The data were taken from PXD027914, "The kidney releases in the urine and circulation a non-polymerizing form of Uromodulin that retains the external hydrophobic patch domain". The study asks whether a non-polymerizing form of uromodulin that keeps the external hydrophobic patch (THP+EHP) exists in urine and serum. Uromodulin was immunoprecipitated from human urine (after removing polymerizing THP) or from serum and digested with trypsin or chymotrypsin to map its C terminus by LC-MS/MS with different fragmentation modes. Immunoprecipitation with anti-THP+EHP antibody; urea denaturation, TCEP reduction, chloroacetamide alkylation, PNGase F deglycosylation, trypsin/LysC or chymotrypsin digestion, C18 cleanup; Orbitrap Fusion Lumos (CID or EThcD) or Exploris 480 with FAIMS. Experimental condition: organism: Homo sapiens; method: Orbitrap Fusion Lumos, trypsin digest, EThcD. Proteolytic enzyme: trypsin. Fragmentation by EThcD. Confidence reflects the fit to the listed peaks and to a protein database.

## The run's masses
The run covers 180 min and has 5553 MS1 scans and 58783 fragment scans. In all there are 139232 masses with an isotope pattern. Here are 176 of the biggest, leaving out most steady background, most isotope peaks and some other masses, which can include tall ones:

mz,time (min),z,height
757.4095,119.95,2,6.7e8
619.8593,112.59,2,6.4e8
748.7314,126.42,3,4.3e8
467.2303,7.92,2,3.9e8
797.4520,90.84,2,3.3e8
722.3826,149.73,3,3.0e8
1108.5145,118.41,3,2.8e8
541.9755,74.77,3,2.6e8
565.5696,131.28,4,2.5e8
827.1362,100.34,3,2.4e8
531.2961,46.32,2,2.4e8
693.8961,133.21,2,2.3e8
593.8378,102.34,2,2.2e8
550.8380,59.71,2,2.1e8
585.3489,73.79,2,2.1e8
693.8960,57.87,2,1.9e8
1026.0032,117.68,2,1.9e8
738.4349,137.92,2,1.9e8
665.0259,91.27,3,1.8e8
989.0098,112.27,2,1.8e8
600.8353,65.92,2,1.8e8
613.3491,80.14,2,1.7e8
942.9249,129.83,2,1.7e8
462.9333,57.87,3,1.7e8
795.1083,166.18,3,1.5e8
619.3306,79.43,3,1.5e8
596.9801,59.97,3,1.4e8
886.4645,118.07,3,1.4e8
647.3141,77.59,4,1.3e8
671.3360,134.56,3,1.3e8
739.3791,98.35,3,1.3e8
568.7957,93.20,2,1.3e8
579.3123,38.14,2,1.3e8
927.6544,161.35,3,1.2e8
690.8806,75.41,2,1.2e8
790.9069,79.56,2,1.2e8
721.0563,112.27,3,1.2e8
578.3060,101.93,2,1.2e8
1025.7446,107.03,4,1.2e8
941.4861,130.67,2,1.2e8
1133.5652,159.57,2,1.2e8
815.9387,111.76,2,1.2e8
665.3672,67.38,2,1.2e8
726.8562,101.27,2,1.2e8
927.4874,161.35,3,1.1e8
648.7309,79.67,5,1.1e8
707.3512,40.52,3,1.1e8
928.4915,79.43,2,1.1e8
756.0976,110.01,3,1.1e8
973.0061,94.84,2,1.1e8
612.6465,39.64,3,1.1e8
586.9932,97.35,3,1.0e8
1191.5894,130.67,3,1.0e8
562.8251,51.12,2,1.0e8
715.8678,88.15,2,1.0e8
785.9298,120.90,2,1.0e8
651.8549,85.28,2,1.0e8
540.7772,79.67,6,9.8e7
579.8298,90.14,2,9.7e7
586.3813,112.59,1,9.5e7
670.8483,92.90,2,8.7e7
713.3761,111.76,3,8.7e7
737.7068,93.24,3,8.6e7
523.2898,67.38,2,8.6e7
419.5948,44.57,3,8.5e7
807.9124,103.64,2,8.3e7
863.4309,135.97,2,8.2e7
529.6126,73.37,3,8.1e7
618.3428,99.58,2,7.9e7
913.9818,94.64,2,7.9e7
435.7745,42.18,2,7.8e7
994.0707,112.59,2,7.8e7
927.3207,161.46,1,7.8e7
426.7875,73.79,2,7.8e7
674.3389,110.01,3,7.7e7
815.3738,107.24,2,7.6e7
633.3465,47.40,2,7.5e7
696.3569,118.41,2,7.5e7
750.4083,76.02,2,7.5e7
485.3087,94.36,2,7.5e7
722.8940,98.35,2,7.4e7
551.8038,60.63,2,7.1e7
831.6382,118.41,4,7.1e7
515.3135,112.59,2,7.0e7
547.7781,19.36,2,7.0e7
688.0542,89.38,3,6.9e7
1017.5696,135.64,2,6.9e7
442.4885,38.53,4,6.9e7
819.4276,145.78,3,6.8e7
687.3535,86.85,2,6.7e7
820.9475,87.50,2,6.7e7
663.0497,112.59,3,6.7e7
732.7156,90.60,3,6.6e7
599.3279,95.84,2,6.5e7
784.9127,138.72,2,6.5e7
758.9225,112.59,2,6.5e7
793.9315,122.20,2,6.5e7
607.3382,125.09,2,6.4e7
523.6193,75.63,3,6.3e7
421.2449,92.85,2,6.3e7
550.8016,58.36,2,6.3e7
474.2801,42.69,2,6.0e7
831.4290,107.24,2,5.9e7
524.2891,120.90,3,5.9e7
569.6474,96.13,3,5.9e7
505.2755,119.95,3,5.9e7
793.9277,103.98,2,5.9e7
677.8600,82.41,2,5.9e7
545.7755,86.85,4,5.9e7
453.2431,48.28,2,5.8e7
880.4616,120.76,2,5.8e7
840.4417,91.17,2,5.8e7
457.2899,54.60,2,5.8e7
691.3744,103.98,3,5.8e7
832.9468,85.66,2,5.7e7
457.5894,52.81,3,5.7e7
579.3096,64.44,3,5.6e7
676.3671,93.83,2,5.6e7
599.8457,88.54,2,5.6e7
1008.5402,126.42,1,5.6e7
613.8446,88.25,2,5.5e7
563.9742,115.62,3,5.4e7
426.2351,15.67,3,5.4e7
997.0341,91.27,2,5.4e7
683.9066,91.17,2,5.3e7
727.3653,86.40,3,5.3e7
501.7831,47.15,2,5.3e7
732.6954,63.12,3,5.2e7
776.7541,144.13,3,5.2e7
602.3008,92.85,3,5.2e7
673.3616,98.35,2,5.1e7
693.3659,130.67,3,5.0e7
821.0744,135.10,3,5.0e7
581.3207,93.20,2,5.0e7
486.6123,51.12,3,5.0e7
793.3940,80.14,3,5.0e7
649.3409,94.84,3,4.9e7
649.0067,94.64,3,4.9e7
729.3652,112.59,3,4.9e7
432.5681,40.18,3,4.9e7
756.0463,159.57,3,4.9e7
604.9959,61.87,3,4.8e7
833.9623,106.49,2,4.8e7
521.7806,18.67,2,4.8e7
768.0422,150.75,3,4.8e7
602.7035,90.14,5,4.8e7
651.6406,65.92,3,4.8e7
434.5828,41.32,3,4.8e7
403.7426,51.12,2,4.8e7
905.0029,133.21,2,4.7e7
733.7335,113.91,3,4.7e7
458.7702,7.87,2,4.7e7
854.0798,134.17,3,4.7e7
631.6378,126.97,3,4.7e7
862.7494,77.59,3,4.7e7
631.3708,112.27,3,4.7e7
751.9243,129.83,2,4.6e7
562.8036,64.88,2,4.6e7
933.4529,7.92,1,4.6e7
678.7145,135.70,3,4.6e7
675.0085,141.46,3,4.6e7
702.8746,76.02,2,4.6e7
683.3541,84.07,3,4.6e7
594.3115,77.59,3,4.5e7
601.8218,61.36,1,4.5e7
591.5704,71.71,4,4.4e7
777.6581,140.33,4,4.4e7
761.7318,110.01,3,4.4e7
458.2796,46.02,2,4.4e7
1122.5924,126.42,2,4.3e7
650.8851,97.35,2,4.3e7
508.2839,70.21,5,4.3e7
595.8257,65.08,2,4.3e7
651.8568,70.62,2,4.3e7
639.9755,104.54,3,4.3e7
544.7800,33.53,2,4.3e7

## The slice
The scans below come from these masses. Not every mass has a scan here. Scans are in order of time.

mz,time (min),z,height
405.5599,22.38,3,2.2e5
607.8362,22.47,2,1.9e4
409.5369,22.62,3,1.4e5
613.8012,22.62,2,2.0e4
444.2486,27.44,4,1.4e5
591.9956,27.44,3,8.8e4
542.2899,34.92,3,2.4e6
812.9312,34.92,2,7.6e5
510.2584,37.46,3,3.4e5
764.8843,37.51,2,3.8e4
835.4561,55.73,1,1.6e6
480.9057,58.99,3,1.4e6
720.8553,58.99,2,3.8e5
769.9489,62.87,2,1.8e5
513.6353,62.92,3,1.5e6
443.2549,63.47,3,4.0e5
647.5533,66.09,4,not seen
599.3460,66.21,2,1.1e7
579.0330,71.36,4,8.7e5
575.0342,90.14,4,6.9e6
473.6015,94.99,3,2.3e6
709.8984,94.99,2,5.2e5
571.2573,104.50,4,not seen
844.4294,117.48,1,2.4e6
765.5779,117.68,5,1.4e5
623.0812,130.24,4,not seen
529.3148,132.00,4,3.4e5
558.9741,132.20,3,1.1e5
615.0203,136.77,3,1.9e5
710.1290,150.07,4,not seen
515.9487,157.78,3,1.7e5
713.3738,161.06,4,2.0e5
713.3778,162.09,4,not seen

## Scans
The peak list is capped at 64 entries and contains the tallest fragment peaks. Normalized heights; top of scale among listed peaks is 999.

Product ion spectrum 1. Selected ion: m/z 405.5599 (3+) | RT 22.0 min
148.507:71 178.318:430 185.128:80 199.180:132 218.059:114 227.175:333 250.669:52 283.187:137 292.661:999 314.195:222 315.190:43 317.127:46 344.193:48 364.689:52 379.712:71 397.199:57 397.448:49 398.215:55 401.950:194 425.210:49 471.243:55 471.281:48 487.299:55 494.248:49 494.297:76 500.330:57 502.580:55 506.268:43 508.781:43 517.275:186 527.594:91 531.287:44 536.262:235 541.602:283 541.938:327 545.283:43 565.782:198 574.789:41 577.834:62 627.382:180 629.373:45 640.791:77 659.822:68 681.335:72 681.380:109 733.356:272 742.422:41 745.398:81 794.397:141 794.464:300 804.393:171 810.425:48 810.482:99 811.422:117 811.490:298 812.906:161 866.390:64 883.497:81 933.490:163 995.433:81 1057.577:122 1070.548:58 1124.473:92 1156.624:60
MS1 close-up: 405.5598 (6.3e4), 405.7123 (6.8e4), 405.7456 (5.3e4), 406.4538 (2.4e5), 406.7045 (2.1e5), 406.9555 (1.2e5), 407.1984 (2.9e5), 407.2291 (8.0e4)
Peak identities: 487.299 is y4, 471.281 is z4, 933.490 is z8, 1070.548 is z9, 364.689 is b6²⁺, 471.243 is b8²⁺, 283.187 is c2, 398.215 is c3, 545.283 is c4, 745.398 is c6, 1057.577 is c9
Hits: {"KHDFTVNVVR": "90%"}

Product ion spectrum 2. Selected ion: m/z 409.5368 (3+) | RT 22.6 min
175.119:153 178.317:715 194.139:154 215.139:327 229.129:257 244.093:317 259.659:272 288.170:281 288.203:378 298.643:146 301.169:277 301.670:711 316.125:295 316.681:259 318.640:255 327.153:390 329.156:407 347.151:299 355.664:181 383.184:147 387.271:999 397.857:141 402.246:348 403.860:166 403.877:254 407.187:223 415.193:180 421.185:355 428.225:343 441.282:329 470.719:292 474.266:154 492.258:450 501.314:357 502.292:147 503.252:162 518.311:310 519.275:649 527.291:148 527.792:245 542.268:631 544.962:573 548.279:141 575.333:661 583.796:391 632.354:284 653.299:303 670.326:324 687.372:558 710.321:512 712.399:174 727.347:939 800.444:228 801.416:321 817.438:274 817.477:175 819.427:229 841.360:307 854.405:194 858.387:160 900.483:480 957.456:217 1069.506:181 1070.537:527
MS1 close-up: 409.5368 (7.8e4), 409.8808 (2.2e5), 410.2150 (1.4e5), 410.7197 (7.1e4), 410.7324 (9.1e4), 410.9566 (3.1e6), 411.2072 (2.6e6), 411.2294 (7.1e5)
Peak identities: 175.119 is y1, 492.258 is y8²⁺, 854.405 is z7, 548.279 is z9²⁺, 244.093 is b2, 1069.506 is c9, 229.129 is y2-NH3, 403.860 is precursor-NH3³⁺
Hits: {"DQIQHVEMAR": "90%"}
Probable co-eluting peptide: SSHVNAGGMVLR (3+, m/z 409.88): 288.203 is y2, 387.271 is y3, 518.311 is y4, 575.333 is y5, 632.354 is y6, 653.299 is b7, 710.321 is b8, 817.438 is y8, 841.360 is b9

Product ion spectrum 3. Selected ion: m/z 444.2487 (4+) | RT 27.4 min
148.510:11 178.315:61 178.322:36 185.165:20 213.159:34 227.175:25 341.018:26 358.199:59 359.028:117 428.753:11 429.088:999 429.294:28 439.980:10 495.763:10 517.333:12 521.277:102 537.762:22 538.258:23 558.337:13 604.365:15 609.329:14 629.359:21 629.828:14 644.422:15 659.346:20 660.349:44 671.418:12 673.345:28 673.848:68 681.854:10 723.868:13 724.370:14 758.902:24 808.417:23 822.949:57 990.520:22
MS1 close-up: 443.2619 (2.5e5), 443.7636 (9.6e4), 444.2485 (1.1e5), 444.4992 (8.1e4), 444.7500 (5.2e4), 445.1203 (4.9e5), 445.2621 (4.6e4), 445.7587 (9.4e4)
Peak identities: 521.277 is y14³⁺, 429.294 is z4, 558.337 is z5, 671.418 is z6, 629.828 is z11²⁺, 673.345 is z12²⁺, 723.868 is z13²⁺, 213.159 is b2, 517.333 is c5, 604.365 is c6, 990.520 is c9, 495.763 is c9²⁺, 609.329 is c11²⁺, 673.848 is c12²⁺, 758.902 is c14²⁺, 822.949 is c15²⁺, 185.165 is a2, 724.370 is z13²⁺ M+1
Hits: {"VIVTSSRDDNLEAVKK": "99%"}

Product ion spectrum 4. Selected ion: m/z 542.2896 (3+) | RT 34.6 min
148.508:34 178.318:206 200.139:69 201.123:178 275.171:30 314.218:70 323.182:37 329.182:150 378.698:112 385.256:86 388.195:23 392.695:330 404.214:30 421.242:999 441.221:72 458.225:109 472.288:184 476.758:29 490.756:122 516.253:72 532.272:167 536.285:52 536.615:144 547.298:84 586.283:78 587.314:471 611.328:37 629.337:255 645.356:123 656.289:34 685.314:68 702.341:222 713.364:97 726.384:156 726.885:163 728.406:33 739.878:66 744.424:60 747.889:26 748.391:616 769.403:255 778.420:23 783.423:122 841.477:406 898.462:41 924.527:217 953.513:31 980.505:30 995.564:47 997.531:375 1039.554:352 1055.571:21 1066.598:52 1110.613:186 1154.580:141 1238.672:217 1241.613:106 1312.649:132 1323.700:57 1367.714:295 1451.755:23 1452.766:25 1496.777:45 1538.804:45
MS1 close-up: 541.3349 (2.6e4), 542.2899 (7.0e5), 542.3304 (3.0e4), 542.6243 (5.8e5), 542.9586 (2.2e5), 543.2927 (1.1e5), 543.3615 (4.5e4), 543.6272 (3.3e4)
Peak identities: 275.171 is y2, 404.214 is y3, 532.272 is y4, 645.356 is y5, 323.182 is y5²⁺, 744.424 is y6, 841.477 is y7, 421.242 is y7²⁺, 1055.571 is y9, 713.364 is y13²⁺, 388.195 is z3, 516.253 is z4, 629.337 is z5, 728.406 is z6, 924.527 is z8, 1039.554 is z9, 1154.580 is z10, 1241.613 is z11, 1312.649 is z12, 769.403 is z14²⁺, 200.139 is b2, 685.314 is b7, 392.695 is b8²⁺, 441.221 is b9²⁺, 980.505 is b10, 490.756 is b10²⁺, 547.298 is b11²⁺, 611.328 is b12²⁺, 739.878 is b14²⁺, 314.218 is c3, 385.256 is c4, 472.288 is c5, 587.314 is c6, 702.341 is c7, 898.462 is c9, 997.531 is c10, 1110.613 is c11, 1238.672 is c12, 1367.714 is c13, 748.391 is c14²⁺, 1538.804 is z14+H, 536.285 is precursor-H2O³⁺, 536.615 is precursor-NH3³⁺
Hits: {"AKPASDDVPVLQEQK": "99%"}

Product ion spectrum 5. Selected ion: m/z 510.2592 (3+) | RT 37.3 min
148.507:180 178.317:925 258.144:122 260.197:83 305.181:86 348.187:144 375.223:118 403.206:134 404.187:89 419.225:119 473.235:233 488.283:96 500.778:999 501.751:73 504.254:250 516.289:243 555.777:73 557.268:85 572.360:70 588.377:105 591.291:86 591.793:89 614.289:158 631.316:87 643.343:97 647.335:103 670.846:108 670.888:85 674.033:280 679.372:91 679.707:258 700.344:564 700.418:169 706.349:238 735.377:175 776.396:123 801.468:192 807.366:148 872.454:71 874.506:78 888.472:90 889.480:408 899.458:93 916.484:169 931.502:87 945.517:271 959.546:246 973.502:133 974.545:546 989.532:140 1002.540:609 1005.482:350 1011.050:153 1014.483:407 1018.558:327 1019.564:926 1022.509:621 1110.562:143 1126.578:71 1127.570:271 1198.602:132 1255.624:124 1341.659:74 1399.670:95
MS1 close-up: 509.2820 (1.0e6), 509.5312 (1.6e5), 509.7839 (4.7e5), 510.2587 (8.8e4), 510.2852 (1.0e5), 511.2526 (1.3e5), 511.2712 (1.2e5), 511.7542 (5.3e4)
Peak identities: 348.187 is y4, 419.225 is y5, 647.335 is y7, 989.532 is y11, 1126.578 is y12, 670.846 is y14²⁺, 403.206 is z5, 516.289 is z6, 631.316 is z7, 916.484 is z10, 973.502 is z11, 706.349 is z15²⁺, 555.777 is b11²⁺, 591.291 is b12²⁺, 305.181 is c3, 557.268 is c5, 614.289 is c6, 899.458 is c9, 1014.483 is c10, 1127.570 is c11, 1198.602 is c12, 1255.624 is c13, 1399.670 is c15, 700.344 is c15²⁺, 258.144 is y6-NH3²⁺, 1341.659 is c14-H, 504.254 is precursor-H2O³⁺, 591.793 is b12²⁺ M+1
Hits: {"TSVDHGTALDLAGSGK": "99%"}

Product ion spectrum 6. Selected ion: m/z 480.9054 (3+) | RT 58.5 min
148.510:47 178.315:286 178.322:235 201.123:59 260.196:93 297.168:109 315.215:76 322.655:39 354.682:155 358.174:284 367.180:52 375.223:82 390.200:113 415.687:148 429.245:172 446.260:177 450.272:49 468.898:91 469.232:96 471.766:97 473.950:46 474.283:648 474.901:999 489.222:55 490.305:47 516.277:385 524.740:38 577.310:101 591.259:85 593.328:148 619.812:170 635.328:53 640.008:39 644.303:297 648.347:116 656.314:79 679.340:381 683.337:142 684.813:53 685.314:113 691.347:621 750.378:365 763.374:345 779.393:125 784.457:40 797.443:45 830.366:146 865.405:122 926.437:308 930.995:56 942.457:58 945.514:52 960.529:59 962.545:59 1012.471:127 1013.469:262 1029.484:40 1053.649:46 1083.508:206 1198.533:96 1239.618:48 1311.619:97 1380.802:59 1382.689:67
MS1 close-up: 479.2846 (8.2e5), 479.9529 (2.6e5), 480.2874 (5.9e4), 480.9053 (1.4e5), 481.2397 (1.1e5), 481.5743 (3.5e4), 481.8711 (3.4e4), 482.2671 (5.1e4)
Peak identities: 260.196 is y2, 375.223 is y3, 446.260 is y4, 593.328 is y5, 297.168 is y5²⁺, 354.682 is y6²⁺, 779.393 is y7, 390.200 is y7²⁺, 942.457 is y8, 1029.484 is y9, 577.310 is z5, 763.374 is z7, 926.437 is z8, 1013.469 is z9, 619.812 is z11²⁺, 367.180 is b7²⁺, 591.259 is b11²⁺, 429.245 is c4, 516.277 is c5, 679.340 is c6, 750.378 is c7, 865.405 is c8, 1012.471 is c9, 1083.508 is c10, 1198.533 is c11, 1311.619 is c12, 656.314 is c12²⁺, 1239.618 is z11+H, 644.303 is b6-H2O, 322.655 is b6-H2O²⁺, 358.174 is b7-H2O²⁺, 830.366 is b8-H2O, 415.687 is b8-H2O²⁺, 489.222 is b9-H2O²⁺, 524.740 is b10-H2O²⁺, 474.901 is precursor-H2O³⁺
Hits: {"EGKPSYADFADLK": "99%"}

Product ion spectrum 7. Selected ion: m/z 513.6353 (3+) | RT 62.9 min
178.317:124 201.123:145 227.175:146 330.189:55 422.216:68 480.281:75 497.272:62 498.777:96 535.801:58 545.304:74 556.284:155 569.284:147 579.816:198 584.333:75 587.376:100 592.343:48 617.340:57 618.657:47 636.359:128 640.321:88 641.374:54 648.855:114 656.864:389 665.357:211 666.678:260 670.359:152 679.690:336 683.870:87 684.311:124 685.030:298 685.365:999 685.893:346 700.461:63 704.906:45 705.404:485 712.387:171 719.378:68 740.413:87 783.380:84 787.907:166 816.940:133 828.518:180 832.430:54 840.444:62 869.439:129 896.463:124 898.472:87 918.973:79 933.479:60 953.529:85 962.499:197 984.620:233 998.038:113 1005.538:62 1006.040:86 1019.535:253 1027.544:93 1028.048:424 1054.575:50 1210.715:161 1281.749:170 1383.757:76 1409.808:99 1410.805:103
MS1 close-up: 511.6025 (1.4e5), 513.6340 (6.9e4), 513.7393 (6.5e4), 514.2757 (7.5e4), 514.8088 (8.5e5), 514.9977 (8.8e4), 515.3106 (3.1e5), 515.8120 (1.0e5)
Peak identities: 535.801 is y10²⁺, 592.343 is y11²⁺, 656.864 is y12²⁺, 330.189 is z3, 556.284 is z5, 712.387 is z6, 840.444 is z8, 953.529 is z9, 1054.575 is z10, 584.333 is z11²⁺, 648.855 is z12²⁺, 227.175 is b2, 587.376 is c5, 700.461 is c6, 828.518 is c8, 984.620 is c9, 1210.715 is c11, 1281.749 is c12, 641.374 is c12²⁺, 1409.808 is c13, 705.404 is c13²⁺, 1410.805 is c13 M+1
Hits: {"LLELTLAGREPAQK": "99%"}

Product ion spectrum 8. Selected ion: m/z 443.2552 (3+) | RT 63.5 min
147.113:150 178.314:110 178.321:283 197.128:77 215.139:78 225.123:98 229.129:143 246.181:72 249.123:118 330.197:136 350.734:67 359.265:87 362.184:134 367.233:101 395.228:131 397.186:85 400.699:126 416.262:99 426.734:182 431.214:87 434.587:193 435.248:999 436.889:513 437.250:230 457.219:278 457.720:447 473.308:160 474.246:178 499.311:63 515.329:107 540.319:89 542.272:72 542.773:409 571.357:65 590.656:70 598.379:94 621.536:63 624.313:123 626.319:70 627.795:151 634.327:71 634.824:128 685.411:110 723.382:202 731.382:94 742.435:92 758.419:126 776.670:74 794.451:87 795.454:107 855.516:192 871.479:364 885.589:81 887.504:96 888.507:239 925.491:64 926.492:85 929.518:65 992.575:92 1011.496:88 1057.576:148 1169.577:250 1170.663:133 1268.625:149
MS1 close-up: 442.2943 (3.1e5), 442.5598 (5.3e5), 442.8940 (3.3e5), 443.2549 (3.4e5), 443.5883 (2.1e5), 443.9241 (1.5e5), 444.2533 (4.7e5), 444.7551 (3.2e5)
Peak identities: 416.262 is y3, 515.329 is y4, 540.319 is y10²⁺, 499.311 is z4, 598.379 is z5, 685.411 is z6, 742.435 is z7, 855.516 is z8, 992.575 is z9, 249.123 is b2, 457.219 is b4, 474.246 is c4, 731.382 is c7, 929.518 is c9, 1057.576 is c10, 1170.663 is c11, 437.250 is precursor-H2O³⁺
Hits: {"FTAHLGSVVQLR": "99%"}

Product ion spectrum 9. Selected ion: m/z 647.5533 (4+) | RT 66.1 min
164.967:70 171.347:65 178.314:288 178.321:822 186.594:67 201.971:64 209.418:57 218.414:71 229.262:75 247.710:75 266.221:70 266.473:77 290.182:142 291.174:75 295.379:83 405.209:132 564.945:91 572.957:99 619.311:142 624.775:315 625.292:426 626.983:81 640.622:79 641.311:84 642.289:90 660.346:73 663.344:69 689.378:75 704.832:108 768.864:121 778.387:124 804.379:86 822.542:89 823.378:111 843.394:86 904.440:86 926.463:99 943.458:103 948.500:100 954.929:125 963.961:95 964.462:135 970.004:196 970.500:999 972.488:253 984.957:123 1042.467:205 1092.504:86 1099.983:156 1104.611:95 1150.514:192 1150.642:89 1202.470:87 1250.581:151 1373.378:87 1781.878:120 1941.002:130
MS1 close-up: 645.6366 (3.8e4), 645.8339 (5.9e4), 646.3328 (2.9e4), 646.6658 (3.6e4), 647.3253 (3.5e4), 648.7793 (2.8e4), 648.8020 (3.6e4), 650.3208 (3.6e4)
Peak identities: 823.378 is z14²⁺, 1092.504 is z18²⁺, 290.182 is c3, 405.209 is c4, 943.458 is c8, 704.832 is c12²⁺, 768.864 is c13²⁺, 804.379 is c14²⁺, 904.440 is c16²⁺, 619.311 is y5-H2O
Hits: {"KGSDLYFDRHDGQAVTC[Carbamidomethyl]DDFIK": "90%"}

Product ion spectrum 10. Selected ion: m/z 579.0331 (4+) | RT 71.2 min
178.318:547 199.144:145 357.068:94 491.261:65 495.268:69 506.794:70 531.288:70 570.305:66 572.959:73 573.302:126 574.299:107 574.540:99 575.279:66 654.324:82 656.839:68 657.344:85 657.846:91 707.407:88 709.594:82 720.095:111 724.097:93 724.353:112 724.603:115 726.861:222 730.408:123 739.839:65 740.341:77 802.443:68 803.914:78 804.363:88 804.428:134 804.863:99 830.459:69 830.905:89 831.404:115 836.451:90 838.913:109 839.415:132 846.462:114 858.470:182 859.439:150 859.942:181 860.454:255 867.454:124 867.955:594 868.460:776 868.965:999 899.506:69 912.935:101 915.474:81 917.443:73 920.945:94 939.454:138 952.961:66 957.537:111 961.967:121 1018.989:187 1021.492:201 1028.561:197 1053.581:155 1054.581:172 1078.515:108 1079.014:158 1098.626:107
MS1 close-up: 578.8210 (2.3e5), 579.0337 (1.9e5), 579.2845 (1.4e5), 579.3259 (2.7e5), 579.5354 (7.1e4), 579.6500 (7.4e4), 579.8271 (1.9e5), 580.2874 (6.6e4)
Peak identities: 495.268 is y8²⁺, 574.299 is y10²⁺, 838.913 is y15²⁺, 707.407 is z6, 836.451 is z7, 830.905 is z15²⁺, 961.967 is z17²⁺, 1018.989 is z18²⁺, 491.261 is c4, 654.324 is c5, 939.454 is c8, 739.839 is c13²⁺, 804.363 is c14²⁺, 917.443 is c16²⁺, 952.961 is c17²⁺, 1021.492 is c18²⁺, 1078.515 is c19²⁺, 740.341 is c13²⁺ M+1, 804.863 is c14²⁺ M+1, 831.404 is z15²⁺ M+1, 839.415 is y15²⁺ M+1, 1079.014 is c19²⁺ M+1
Hits: {"YPNVYGIDM[Oxidation]PSAHELIAHNR": "99%"}

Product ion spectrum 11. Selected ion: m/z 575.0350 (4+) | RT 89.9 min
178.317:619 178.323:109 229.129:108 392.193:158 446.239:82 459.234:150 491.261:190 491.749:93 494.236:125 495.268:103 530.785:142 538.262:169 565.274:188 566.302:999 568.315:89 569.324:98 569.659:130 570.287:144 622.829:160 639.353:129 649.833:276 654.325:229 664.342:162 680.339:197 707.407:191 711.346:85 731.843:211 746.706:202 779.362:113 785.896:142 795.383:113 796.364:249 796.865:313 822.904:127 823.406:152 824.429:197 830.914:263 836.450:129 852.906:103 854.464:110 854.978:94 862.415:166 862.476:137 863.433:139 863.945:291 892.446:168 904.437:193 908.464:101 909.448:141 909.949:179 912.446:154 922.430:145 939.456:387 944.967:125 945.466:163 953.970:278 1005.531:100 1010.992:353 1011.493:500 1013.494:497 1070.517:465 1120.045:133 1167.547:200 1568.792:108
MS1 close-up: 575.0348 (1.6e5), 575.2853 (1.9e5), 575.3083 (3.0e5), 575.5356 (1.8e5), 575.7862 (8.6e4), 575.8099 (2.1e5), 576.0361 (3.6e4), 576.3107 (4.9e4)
Against scan 10, the neutral mass is about 15.99 Da lighter. Recurring here: scan 10's c4, c5, c8, y8²⁺, z6 and z7. Moved by the same mass, divided by the ion's charge: scan 10's c13²⁺ to 731.843, c14²⁺ to 796.364, c16²⁺ to 909.448, c17²⁺ to 944.967, c18²⁺ to 1013.494.
Peak identities: 495.268 is y8²⁺, 530.785 is y9²⁺, 622.829 is y11²⁺, 459.234 is y12³⁺, 830.914 is y15²⁺, 912.446 is y16²⁺, 707.407 is z6, 836.450 is z7, 680.339 is z12²⁺, 822.904 is z15²⁺, 904.437 is z16²⁺, 953.970 is z17²⁺, 1010.992 is z18²⁺, 922.430 is b8, 392.193 is c3, 491.261 is c4, 654.325 is c5, 711.346 is c6, 824.429 is c7, 939.456 is c8, 1167.547 is c10, 731.843 is c13²⁺, 796.364 is c14²⁺, 852.906 is c15²⁺, 909.448 is c16²⁺, 944.967 is c17²⁺, 1013.494 is c18²⁺, 796.865 is c14²⁺ M+1, 823.406 is z15²⁺ M+1, 909.949 is c16²⁺ M+1, 945.466 is c17²⁺ M+1, 1011.493 is z18²⁺ M+1
Hits: {"YPNVYGIDMPSAHELIAHNR": "99%"}
Probable co-eluting peptide: QLLMVAGFDR (2+, m/z 575.31): 494.236 is y4, 565.274 is y5, 664.342 is y6, 795.383 is y7, 908.464 is y8

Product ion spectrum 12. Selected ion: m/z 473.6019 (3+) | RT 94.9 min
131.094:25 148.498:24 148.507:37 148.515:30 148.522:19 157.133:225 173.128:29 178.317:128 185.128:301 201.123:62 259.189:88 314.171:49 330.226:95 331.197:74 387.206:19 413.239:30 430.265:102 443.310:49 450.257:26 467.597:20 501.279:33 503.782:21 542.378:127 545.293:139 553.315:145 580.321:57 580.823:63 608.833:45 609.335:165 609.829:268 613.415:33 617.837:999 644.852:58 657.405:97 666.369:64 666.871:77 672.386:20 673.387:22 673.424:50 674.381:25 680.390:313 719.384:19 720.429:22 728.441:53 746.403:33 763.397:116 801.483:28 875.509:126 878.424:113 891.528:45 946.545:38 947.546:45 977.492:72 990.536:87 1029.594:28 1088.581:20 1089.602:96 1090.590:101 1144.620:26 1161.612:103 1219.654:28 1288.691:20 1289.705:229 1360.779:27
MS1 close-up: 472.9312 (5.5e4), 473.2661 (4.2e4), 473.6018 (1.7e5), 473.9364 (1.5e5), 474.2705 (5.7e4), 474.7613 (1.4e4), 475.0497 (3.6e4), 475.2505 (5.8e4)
Peak identities: 673.424 is y6, 891.528 is y8, 503.782 is y9²⁺, 553.315 is y10²⁺, 617.837 is y11²⁺, 674.381 is y12²⁺, 131.094 is z1, 259.189 is z2, 330.226 is z3, 443.310 is z4, 542.378 is z5, 657.405 is z6, 728.441 is z7, 875.509 is z8, 990.536 is z9, 1089.602 is z10, 609.829 is z11²⁺, 666.369 is z12²⁺, 185.128 is b2, 314.171 is b3, 413.239 is b4, 331.197 is c3, 430.265 is c4, 545.293 is c5, 763.397 is c7, 878.424 is c8, 977.492 is c9, 1161.612 is c11, 1289.705 is c12, 608.833 is y11-H2O²⁺, 1219.654 is z11+H, 157.133 is a2, 467.597 is precursor-H2O³⁺, 666.871 is z12²⁺ M+1
Hits: {"AIEVDFADVLAKK": "99%"}

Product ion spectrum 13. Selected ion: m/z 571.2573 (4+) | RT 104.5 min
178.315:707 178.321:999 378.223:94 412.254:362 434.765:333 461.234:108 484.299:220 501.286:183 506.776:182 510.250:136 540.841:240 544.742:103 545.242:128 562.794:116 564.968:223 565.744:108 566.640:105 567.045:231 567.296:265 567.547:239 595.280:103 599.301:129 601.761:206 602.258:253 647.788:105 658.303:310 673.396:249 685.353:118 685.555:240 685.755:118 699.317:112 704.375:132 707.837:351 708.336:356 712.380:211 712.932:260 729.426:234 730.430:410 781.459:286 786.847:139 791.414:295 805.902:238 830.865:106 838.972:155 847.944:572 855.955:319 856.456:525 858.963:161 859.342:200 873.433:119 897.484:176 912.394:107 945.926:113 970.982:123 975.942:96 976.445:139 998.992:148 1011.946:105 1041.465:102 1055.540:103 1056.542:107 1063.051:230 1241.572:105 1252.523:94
Peak identities: 647.788 is y11²⁺, 699.317 is y17³⁺, 786.847 is z13²⁺, 975.942 is z16²⁺, 461.234 is c4, 1252.523 is c10, 945.926 is c16²⁺, 976.445 is z16²⁺ M+1
Hits: {"ADEKYSFFC[Carbamidomethyl]SFPGHISMMK": "90%"}

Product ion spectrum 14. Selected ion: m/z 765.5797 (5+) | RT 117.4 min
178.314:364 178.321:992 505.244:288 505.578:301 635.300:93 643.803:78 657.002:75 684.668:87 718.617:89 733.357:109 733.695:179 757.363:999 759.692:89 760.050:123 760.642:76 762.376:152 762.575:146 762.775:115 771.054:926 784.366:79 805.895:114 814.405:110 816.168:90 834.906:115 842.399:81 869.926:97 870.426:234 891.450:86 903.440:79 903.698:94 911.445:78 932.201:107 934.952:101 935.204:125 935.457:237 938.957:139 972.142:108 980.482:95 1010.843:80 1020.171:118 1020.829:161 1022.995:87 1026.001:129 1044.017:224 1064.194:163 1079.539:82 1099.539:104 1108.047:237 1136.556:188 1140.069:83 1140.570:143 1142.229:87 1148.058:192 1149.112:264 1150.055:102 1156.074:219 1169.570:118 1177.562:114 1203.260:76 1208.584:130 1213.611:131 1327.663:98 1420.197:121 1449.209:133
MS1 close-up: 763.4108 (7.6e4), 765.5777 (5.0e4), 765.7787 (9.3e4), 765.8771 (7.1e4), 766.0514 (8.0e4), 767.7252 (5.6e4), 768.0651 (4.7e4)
Peak identities: 757.363 is y15²⁺, 505.244 is y15³⁺, 1208.584 is y34³⁺, 643.803 is z13²⁺, 805.895 is z16²⁺, 869.926 is z17²⁺, 972.142 is z27³⁺, 1064.194 is z29³⁺, 1169.570 is z33³⁺, 1203.260 is z34³⁺, 1099.539 is b20²⁺, 733.357 is b20³⁺, 1156.074 is b21²⁺, 771.054 is b21³⁺, 635.300 is c7, 911.445 is c9, 834.906 is c15²⁺, 891.450 is c16²⁺, 1044.017 is c19²⁺, 1108.047 is c20²⁺, 1420.197 is c26²⁺, 505.578 is y15³⁺ M+1, 733.695 is b20³⁺ M+1
Hits: {"AETTASGYIQHHLQNLTFGQLPNGGWGFAHTAAEAK": "90%"}

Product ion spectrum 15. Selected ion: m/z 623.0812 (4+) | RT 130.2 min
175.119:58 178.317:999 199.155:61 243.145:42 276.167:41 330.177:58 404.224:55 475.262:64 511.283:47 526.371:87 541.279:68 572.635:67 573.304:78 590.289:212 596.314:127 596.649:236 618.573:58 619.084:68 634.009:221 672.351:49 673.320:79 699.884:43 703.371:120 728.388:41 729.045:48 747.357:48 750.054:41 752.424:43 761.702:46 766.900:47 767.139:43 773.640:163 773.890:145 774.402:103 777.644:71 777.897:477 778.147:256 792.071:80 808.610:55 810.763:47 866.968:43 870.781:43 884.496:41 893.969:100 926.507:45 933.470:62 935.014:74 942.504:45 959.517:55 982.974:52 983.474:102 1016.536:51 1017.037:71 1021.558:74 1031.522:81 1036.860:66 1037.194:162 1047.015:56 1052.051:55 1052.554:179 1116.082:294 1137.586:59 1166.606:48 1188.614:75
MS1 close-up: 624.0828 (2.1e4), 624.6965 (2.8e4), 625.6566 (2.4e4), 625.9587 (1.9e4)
Peak identities: 175.119 is y1, 276.167 is y2, 404.224 is y3, 475.262 is y4, 590.289 is y5, 703.371 is y6, 774.402 is y7, 933.470 is y17²⁺, 942.504 is z9, 982.974 is z18²⁺, 1047.015 is z19²⁺, 792.071 is z22³⁺, 572.635 is b16³⁺, 893.969 is b17²⁺, 596.314 is b17³⁺, 634.009 is b18³⁺, 672.351 is b19³⁺, 526.371 is c5, 884.496 is c8, 1021.558 is c9, 511.283 is c9²⁺, 866.968 is c16²⁺, 1016.536 is c19²⁺, 1052.051 is c20²⁺, 1116.082 is c21²⁺, 1166.606 is c22²⁺, 618.573 is precursor-H2O⁴⁺, 596.649 is b17³⁺ M+1, 983.474 is z18²⁺ M+1, 1017.037 is c19²⁺ M+1
Hits: {"VIPAKDWGHDLPAMLAAIDAQTR": "99%"}

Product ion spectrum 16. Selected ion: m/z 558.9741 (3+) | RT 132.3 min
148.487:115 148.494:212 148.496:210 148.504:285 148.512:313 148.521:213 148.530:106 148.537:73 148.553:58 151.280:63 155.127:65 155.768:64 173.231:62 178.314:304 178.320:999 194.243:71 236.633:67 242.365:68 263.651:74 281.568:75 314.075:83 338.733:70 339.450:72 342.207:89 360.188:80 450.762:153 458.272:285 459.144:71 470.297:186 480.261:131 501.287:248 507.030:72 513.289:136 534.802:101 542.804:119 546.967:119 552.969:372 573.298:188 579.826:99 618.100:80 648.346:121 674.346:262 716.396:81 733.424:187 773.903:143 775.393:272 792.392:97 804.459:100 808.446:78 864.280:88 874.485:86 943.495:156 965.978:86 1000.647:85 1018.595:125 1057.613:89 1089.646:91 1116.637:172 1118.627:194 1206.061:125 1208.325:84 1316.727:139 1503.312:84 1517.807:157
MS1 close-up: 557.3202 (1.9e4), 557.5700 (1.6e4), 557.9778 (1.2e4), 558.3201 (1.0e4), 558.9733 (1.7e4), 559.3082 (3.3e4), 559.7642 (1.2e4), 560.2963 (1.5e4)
Peak identities: 458.272 is y4, 573.298 is y5, 674.346 is y6, 775.393 is y7, 480.261 is y9²⁺, 943.495 is z9, 1316.727 is z12, 716.396 is b6, 360.188 is c3, 733.424 is c6, 804.459 is c7, 1018.595 is c9, 1517.807 is c14, 1118.627 is c10-H, 552.969 is precursor-H2O³⁺
Hits: {"IDNLIFAITTDPSVR": "99%"}

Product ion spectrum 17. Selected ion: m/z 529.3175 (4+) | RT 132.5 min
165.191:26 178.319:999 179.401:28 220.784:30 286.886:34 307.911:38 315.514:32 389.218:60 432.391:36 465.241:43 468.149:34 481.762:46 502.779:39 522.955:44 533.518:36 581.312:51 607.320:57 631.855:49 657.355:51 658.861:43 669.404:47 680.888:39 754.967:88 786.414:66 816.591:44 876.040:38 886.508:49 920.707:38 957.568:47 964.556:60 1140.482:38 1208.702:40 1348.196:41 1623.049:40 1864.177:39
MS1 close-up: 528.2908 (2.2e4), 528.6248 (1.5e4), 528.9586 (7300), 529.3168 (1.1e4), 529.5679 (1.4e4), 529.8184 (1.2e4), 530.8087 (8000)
Peak identities: -
Hits: unassigned

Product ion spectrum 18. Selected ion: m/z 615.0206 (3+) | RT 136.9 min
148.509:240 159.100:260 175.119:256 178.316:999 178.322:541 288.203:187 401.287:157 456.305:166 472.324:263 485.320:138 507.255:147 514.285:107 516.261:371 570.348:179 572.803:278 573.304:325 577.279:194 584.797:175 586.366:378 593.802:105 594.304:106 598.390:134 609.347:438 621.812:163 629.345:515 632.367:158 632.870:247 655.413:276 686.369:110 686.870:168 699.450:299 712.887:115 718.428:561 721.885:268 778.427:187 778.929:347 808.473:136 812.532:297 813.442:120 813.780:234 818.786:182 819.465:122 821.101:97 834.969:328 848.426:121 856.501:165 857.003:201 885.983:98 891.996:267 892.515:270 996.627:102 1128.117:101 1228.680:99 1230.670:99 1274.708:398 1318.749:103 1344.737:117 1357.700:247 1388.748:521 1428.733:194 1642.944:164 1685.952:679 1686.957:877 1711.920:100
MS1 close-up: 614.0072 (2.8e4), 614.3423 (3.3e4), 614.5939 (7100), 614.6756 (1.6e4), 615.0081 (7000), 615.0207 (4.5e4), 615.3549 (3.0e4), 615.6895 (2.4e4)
Peak identities: 175.119 is y1, 288.203 is y2, 401.287 is y3, 472.324 is y4, 586.366 is y5, 699.450 is y6, 812.532 is y7, 159.100 is z1, 456.305 is z4, 570.348 is z5, 996.627 is z9, 718.428 is z13²⁺, 856.501 is z15²⁺, 516.261 is b9²⁺, 572.803 is b10²⁺, 629.345 is b11²⁺, 686.369 is b12²⁺, 721.885 is b13²⁺, 778.427 is b14²⁺, 834.969 is b15²⁺, 848.426 is c7, 1274.708 is c11, 1388.748 is c12, 1685.952 is c15, 507.255 is b9-H2O²⁺, 609.347 is precursor-NH3³⁺, 573.304 is b10²⁺ M+1, 686.870 is b12²⁺ M+1, 778.929 is b14²⁺ M+1, 857.003 is z15²⁺ M+1, 1686.957 is c15 M+1
Hits: {"DLYRPGETVLLNALLR": "99%"}

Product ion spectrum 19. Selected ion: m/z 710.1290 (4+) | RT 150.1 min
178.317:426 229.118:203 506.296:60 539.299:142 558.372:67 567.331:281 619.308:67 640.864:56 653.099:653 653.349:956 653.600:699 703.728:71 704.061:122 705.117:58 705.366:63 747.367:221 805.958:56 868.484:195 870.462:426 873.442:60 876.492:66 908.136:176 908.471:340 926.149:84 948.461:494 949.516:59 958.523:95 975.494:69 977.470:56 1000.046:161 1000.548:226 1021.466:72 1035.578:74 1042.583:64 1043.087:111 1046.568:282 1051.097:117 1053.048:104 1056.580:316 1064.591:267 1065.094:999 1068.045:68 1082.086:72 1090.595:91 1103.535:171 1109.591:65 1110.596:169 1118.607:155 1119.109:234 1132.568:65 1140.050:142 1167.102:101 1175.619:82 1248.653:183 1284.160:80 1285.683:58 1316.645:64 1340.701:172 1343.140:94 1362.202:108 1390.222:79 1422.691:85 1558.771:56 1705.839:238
Peak identities: 876.492 is y16²⁺, 1118.607 is y21²⁺, 870.462 is y24³⁺, 653.099 is y24⁴⁺, 506.296 is z4, 567.331 is z10²⁺, 640.864 is z11²⁺, 868.484 is z16²⁺, 1046.568 is z19²⁺, 1082.086 is z20²⁺, 1110.596 is z21²⁺, 1248.653 is z23²⁺, 908.136 is z25³⁺, 229.118 is b2, 619.308 is c5, 747.367 is c7, 1103.535 is c10, 1316.645 is c13, 1558.771 is c15, 1705.839 is c16, 1053.048 is c20²⁺, 1109.591 is c21²⁺, 1167.102 is c22²⁺, 1284.160 is c24²⁺, 1340.701 is c25²⁺, 653.349 is y24⁴⁺ M+1, 653.600 is y24⁴⁺ M+2, 908.471 is z25³⁺ M+1, 1119.109 is y21²⁺ M+1
Hits: {"VEPFEGANIEAAALEFTGIKLDHPLR": "99%"}

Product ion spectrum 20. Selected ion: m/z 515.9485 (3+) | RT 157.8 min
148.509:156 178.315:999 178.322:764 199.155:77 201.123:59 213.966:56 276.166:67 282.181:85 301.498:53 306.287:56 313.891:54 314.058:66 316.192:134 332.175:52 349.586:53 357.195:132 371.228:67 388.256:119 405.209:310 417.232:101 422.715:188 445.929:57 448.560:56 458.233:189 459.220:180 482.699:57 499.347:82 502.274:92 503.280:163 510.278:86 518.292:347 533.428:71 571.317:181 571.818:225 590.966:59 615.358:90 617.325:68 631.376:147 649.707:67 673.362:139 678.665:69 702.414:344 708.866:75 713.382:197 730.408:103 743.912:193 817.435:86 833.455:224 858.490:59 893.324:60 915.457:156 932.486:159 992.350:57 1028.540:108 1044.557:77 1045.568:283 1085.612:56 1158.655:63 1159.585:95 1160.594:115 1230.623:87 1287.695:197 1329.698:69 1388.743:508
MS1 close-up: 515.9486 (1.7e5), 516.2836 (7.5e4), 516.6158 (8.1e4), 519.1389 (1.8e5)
Peak identities: 276.166 is y2, 405.209 is y3, 518.292 is y4, 631.376 is y5, 316.192 is y5²⁺, 702.414 is y6, 833.455 is y7, 417.232 is y7²⁺, 673.362 is y12²⁺, 502.274 is z4, 615.358 is z5, 817.435 is z7, 1044.557 is z9, 1159.585 is z10, 1230.623 is z11, 1329.698 is z12, 708.866 is z13²⁺, 201.123 is b2, 371.228 is b4, 713.382 is b7, 915.457 is b9, 1028.540 is b10, 388.256 is c4, 503.280 is c5, 617.325 is c6, 730.408 is c7, 932.486 is c9, 1045.568 is c10, 1158.655 is c11, 1287.695 is c12, 1388.743 is c13, 1160.594 is z10+H, 282.181 is b3-H2O
Hits: {"LSVADNIMAILETR": "99%"}

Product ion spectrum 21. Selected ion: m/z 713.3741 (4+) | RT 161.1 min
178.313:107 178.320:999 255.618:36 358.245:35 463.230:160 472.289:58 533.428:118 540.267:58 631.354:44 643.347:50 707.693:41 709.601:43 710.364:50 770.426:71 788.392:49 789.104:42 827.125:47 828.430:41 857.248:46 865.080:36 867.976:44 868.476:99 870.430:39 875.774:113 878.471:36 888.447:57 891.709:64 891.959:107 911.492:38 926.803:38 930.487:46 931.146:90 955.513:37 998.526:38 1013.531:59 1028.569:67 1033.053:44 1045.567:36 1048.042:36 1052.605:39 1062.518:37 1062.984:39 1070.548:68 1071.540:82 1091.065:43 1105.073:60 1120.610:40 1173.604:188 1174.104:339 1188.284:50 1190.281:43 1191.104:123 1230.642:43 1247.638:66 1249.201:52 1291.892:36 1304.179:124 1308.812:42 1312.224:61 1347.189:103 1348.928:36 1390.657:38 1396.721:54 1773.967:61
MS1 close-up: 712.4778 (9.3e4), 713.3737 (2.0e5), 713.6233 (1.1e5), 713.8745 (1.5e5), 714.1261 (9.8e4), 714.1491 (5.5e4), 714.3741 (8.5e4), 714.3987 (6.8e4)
Peak identities: 867.976 is y15²⁺, 643.347 is z5, 828.430 is z7, 540.267 is z9²⁺, 1247.638 is z22²⁺, 358.245 is c3, 472.289 is c4, 788.392 is c7, 955.513 is c17²⁺, 1048.042 is c19²⁺, 1105.073 is c20²⁺, 1173.604 is c21²⁺, 1347.189 is c24²⁺, 1174.104 is c21²⁺ M+1
Hits: {"LLNNSNDLMTSVNLLLHNANHLFSR": "90%"}

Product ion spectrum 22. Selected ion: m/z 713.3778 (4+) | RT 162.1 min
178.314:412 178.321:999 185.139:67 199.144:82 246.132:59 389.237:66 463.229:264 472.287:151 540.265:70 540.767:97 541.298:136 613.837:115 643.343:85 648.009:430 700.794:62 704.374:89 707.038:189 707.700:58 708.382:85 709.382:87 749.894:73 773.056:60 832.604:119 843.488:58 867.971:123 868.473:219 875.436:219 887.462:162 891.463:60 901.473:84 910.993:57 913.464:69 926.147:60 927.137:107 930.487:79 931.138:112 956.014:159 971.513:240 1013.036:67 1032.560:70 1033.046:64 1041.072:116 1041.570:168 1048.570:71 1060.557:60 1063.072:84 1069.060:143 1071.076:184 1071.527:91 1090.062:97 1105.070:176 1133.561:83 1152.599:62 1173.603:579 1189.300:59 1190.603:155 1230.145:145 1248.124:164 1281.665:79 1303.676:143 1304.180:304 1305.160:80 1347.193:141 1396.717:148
Same precursor as scan 21. The peaks in common include that scan's c4, c20²⁺, c21²⁺, c24²⁺, y15²⁺, z5 and z9²⁺.
Peak identities: 867.971 is y15²⁺, 875.436 is y23³⁺, 246.132 is z2, 643.343 is z5, 540.265 is z9²⁺, 1090.062 is z19²⁺, 1190.603 is z21²⁺, 472.287 is c4, 901.473 is c8, 1133.561 is c10, 1105.070 is c20²⁺, 1173.603 is c21²⁺, 1230.145 is c22²⁺, 1303.676 is c23²⁺, 1347.193 is c24²⁺, 709.382 is y12-NH3²⁺, 868.473 is y15²⁺ M+1, 1304.180 is c23²⁺ M+1
Hits: {"LLNNSNDLMTSVNLLLHNANHLFSR": "90%"}

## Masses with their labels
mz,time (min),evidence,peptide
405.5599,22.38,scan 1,KHDFTVNVVR
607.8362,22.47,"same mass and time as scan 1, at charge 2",KHDFTVNVVR
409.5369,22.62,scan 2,DQIQHVEMAR
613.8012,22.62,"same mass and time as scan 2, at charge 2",DQIQHVEMAR
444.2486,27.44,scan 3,VIVTSSRDDNLEAVKK
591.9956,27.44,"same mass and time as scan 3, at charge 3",VIVTSSRDDNLEAVKK
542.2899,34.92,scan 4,AKPASDDVPVLQEQK
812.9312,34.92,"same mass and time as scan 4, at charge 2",AKPASDDVPVLQEQK
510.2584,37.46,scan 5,TSVDHGTALDLAGSGK
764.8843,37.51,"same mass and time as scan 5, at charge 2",TSVDHGTALDLAGSGK
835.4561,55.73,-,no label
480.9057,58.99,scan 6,EGKPSYADFADLK
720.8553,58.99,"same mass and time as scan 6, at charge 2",EGKPSYADFADLK
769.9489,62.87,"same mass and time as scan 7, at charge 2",LLELTLAGREPAQK
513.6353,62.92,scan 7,LLELTLAGREPAQK
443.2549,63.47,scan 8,FTAHLGSVVQLR
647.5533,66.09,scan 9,KGSDLYFDRHDGQAVTC[Carbamidomethyl]DDFIK
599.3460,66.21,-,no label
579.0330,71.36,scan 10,YPNVYGIDM[Oxidation]PSAHELIAHNR
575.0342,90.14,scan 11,YPNVYGIDMPSAHELIAHNR
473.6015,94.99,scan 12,AIEVDFADVLAKK
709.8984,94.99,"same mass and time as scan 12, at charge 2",AIEVDFADVLAKK
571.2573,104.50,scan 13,ADEKYSFFC[Carbamidomethyl]SFPGHISMMK
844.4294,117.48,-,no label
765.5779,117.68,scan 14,AETTASGYIQHHLQNLTFGQLPNGGWGFAHTAAEAK
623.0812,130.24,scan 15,VIPAKDWGHDLPAMLAAIDAQTR
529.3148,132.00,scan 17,no label
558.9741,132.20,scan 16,IDNLIFAITTDPSVR
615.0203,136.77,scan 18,DLYRPGETVLLNALLR
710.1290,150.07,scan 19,VEPFEGANIEAAALEFTGIKLDHPLR
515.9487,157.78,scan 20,LSVADNIMAILETR
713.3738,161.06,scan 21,LLNNSNDLMTSVNLLLHNANHLFSR
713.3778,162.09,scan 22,LLNNSNDLMTSVNLLLHNANHLFSR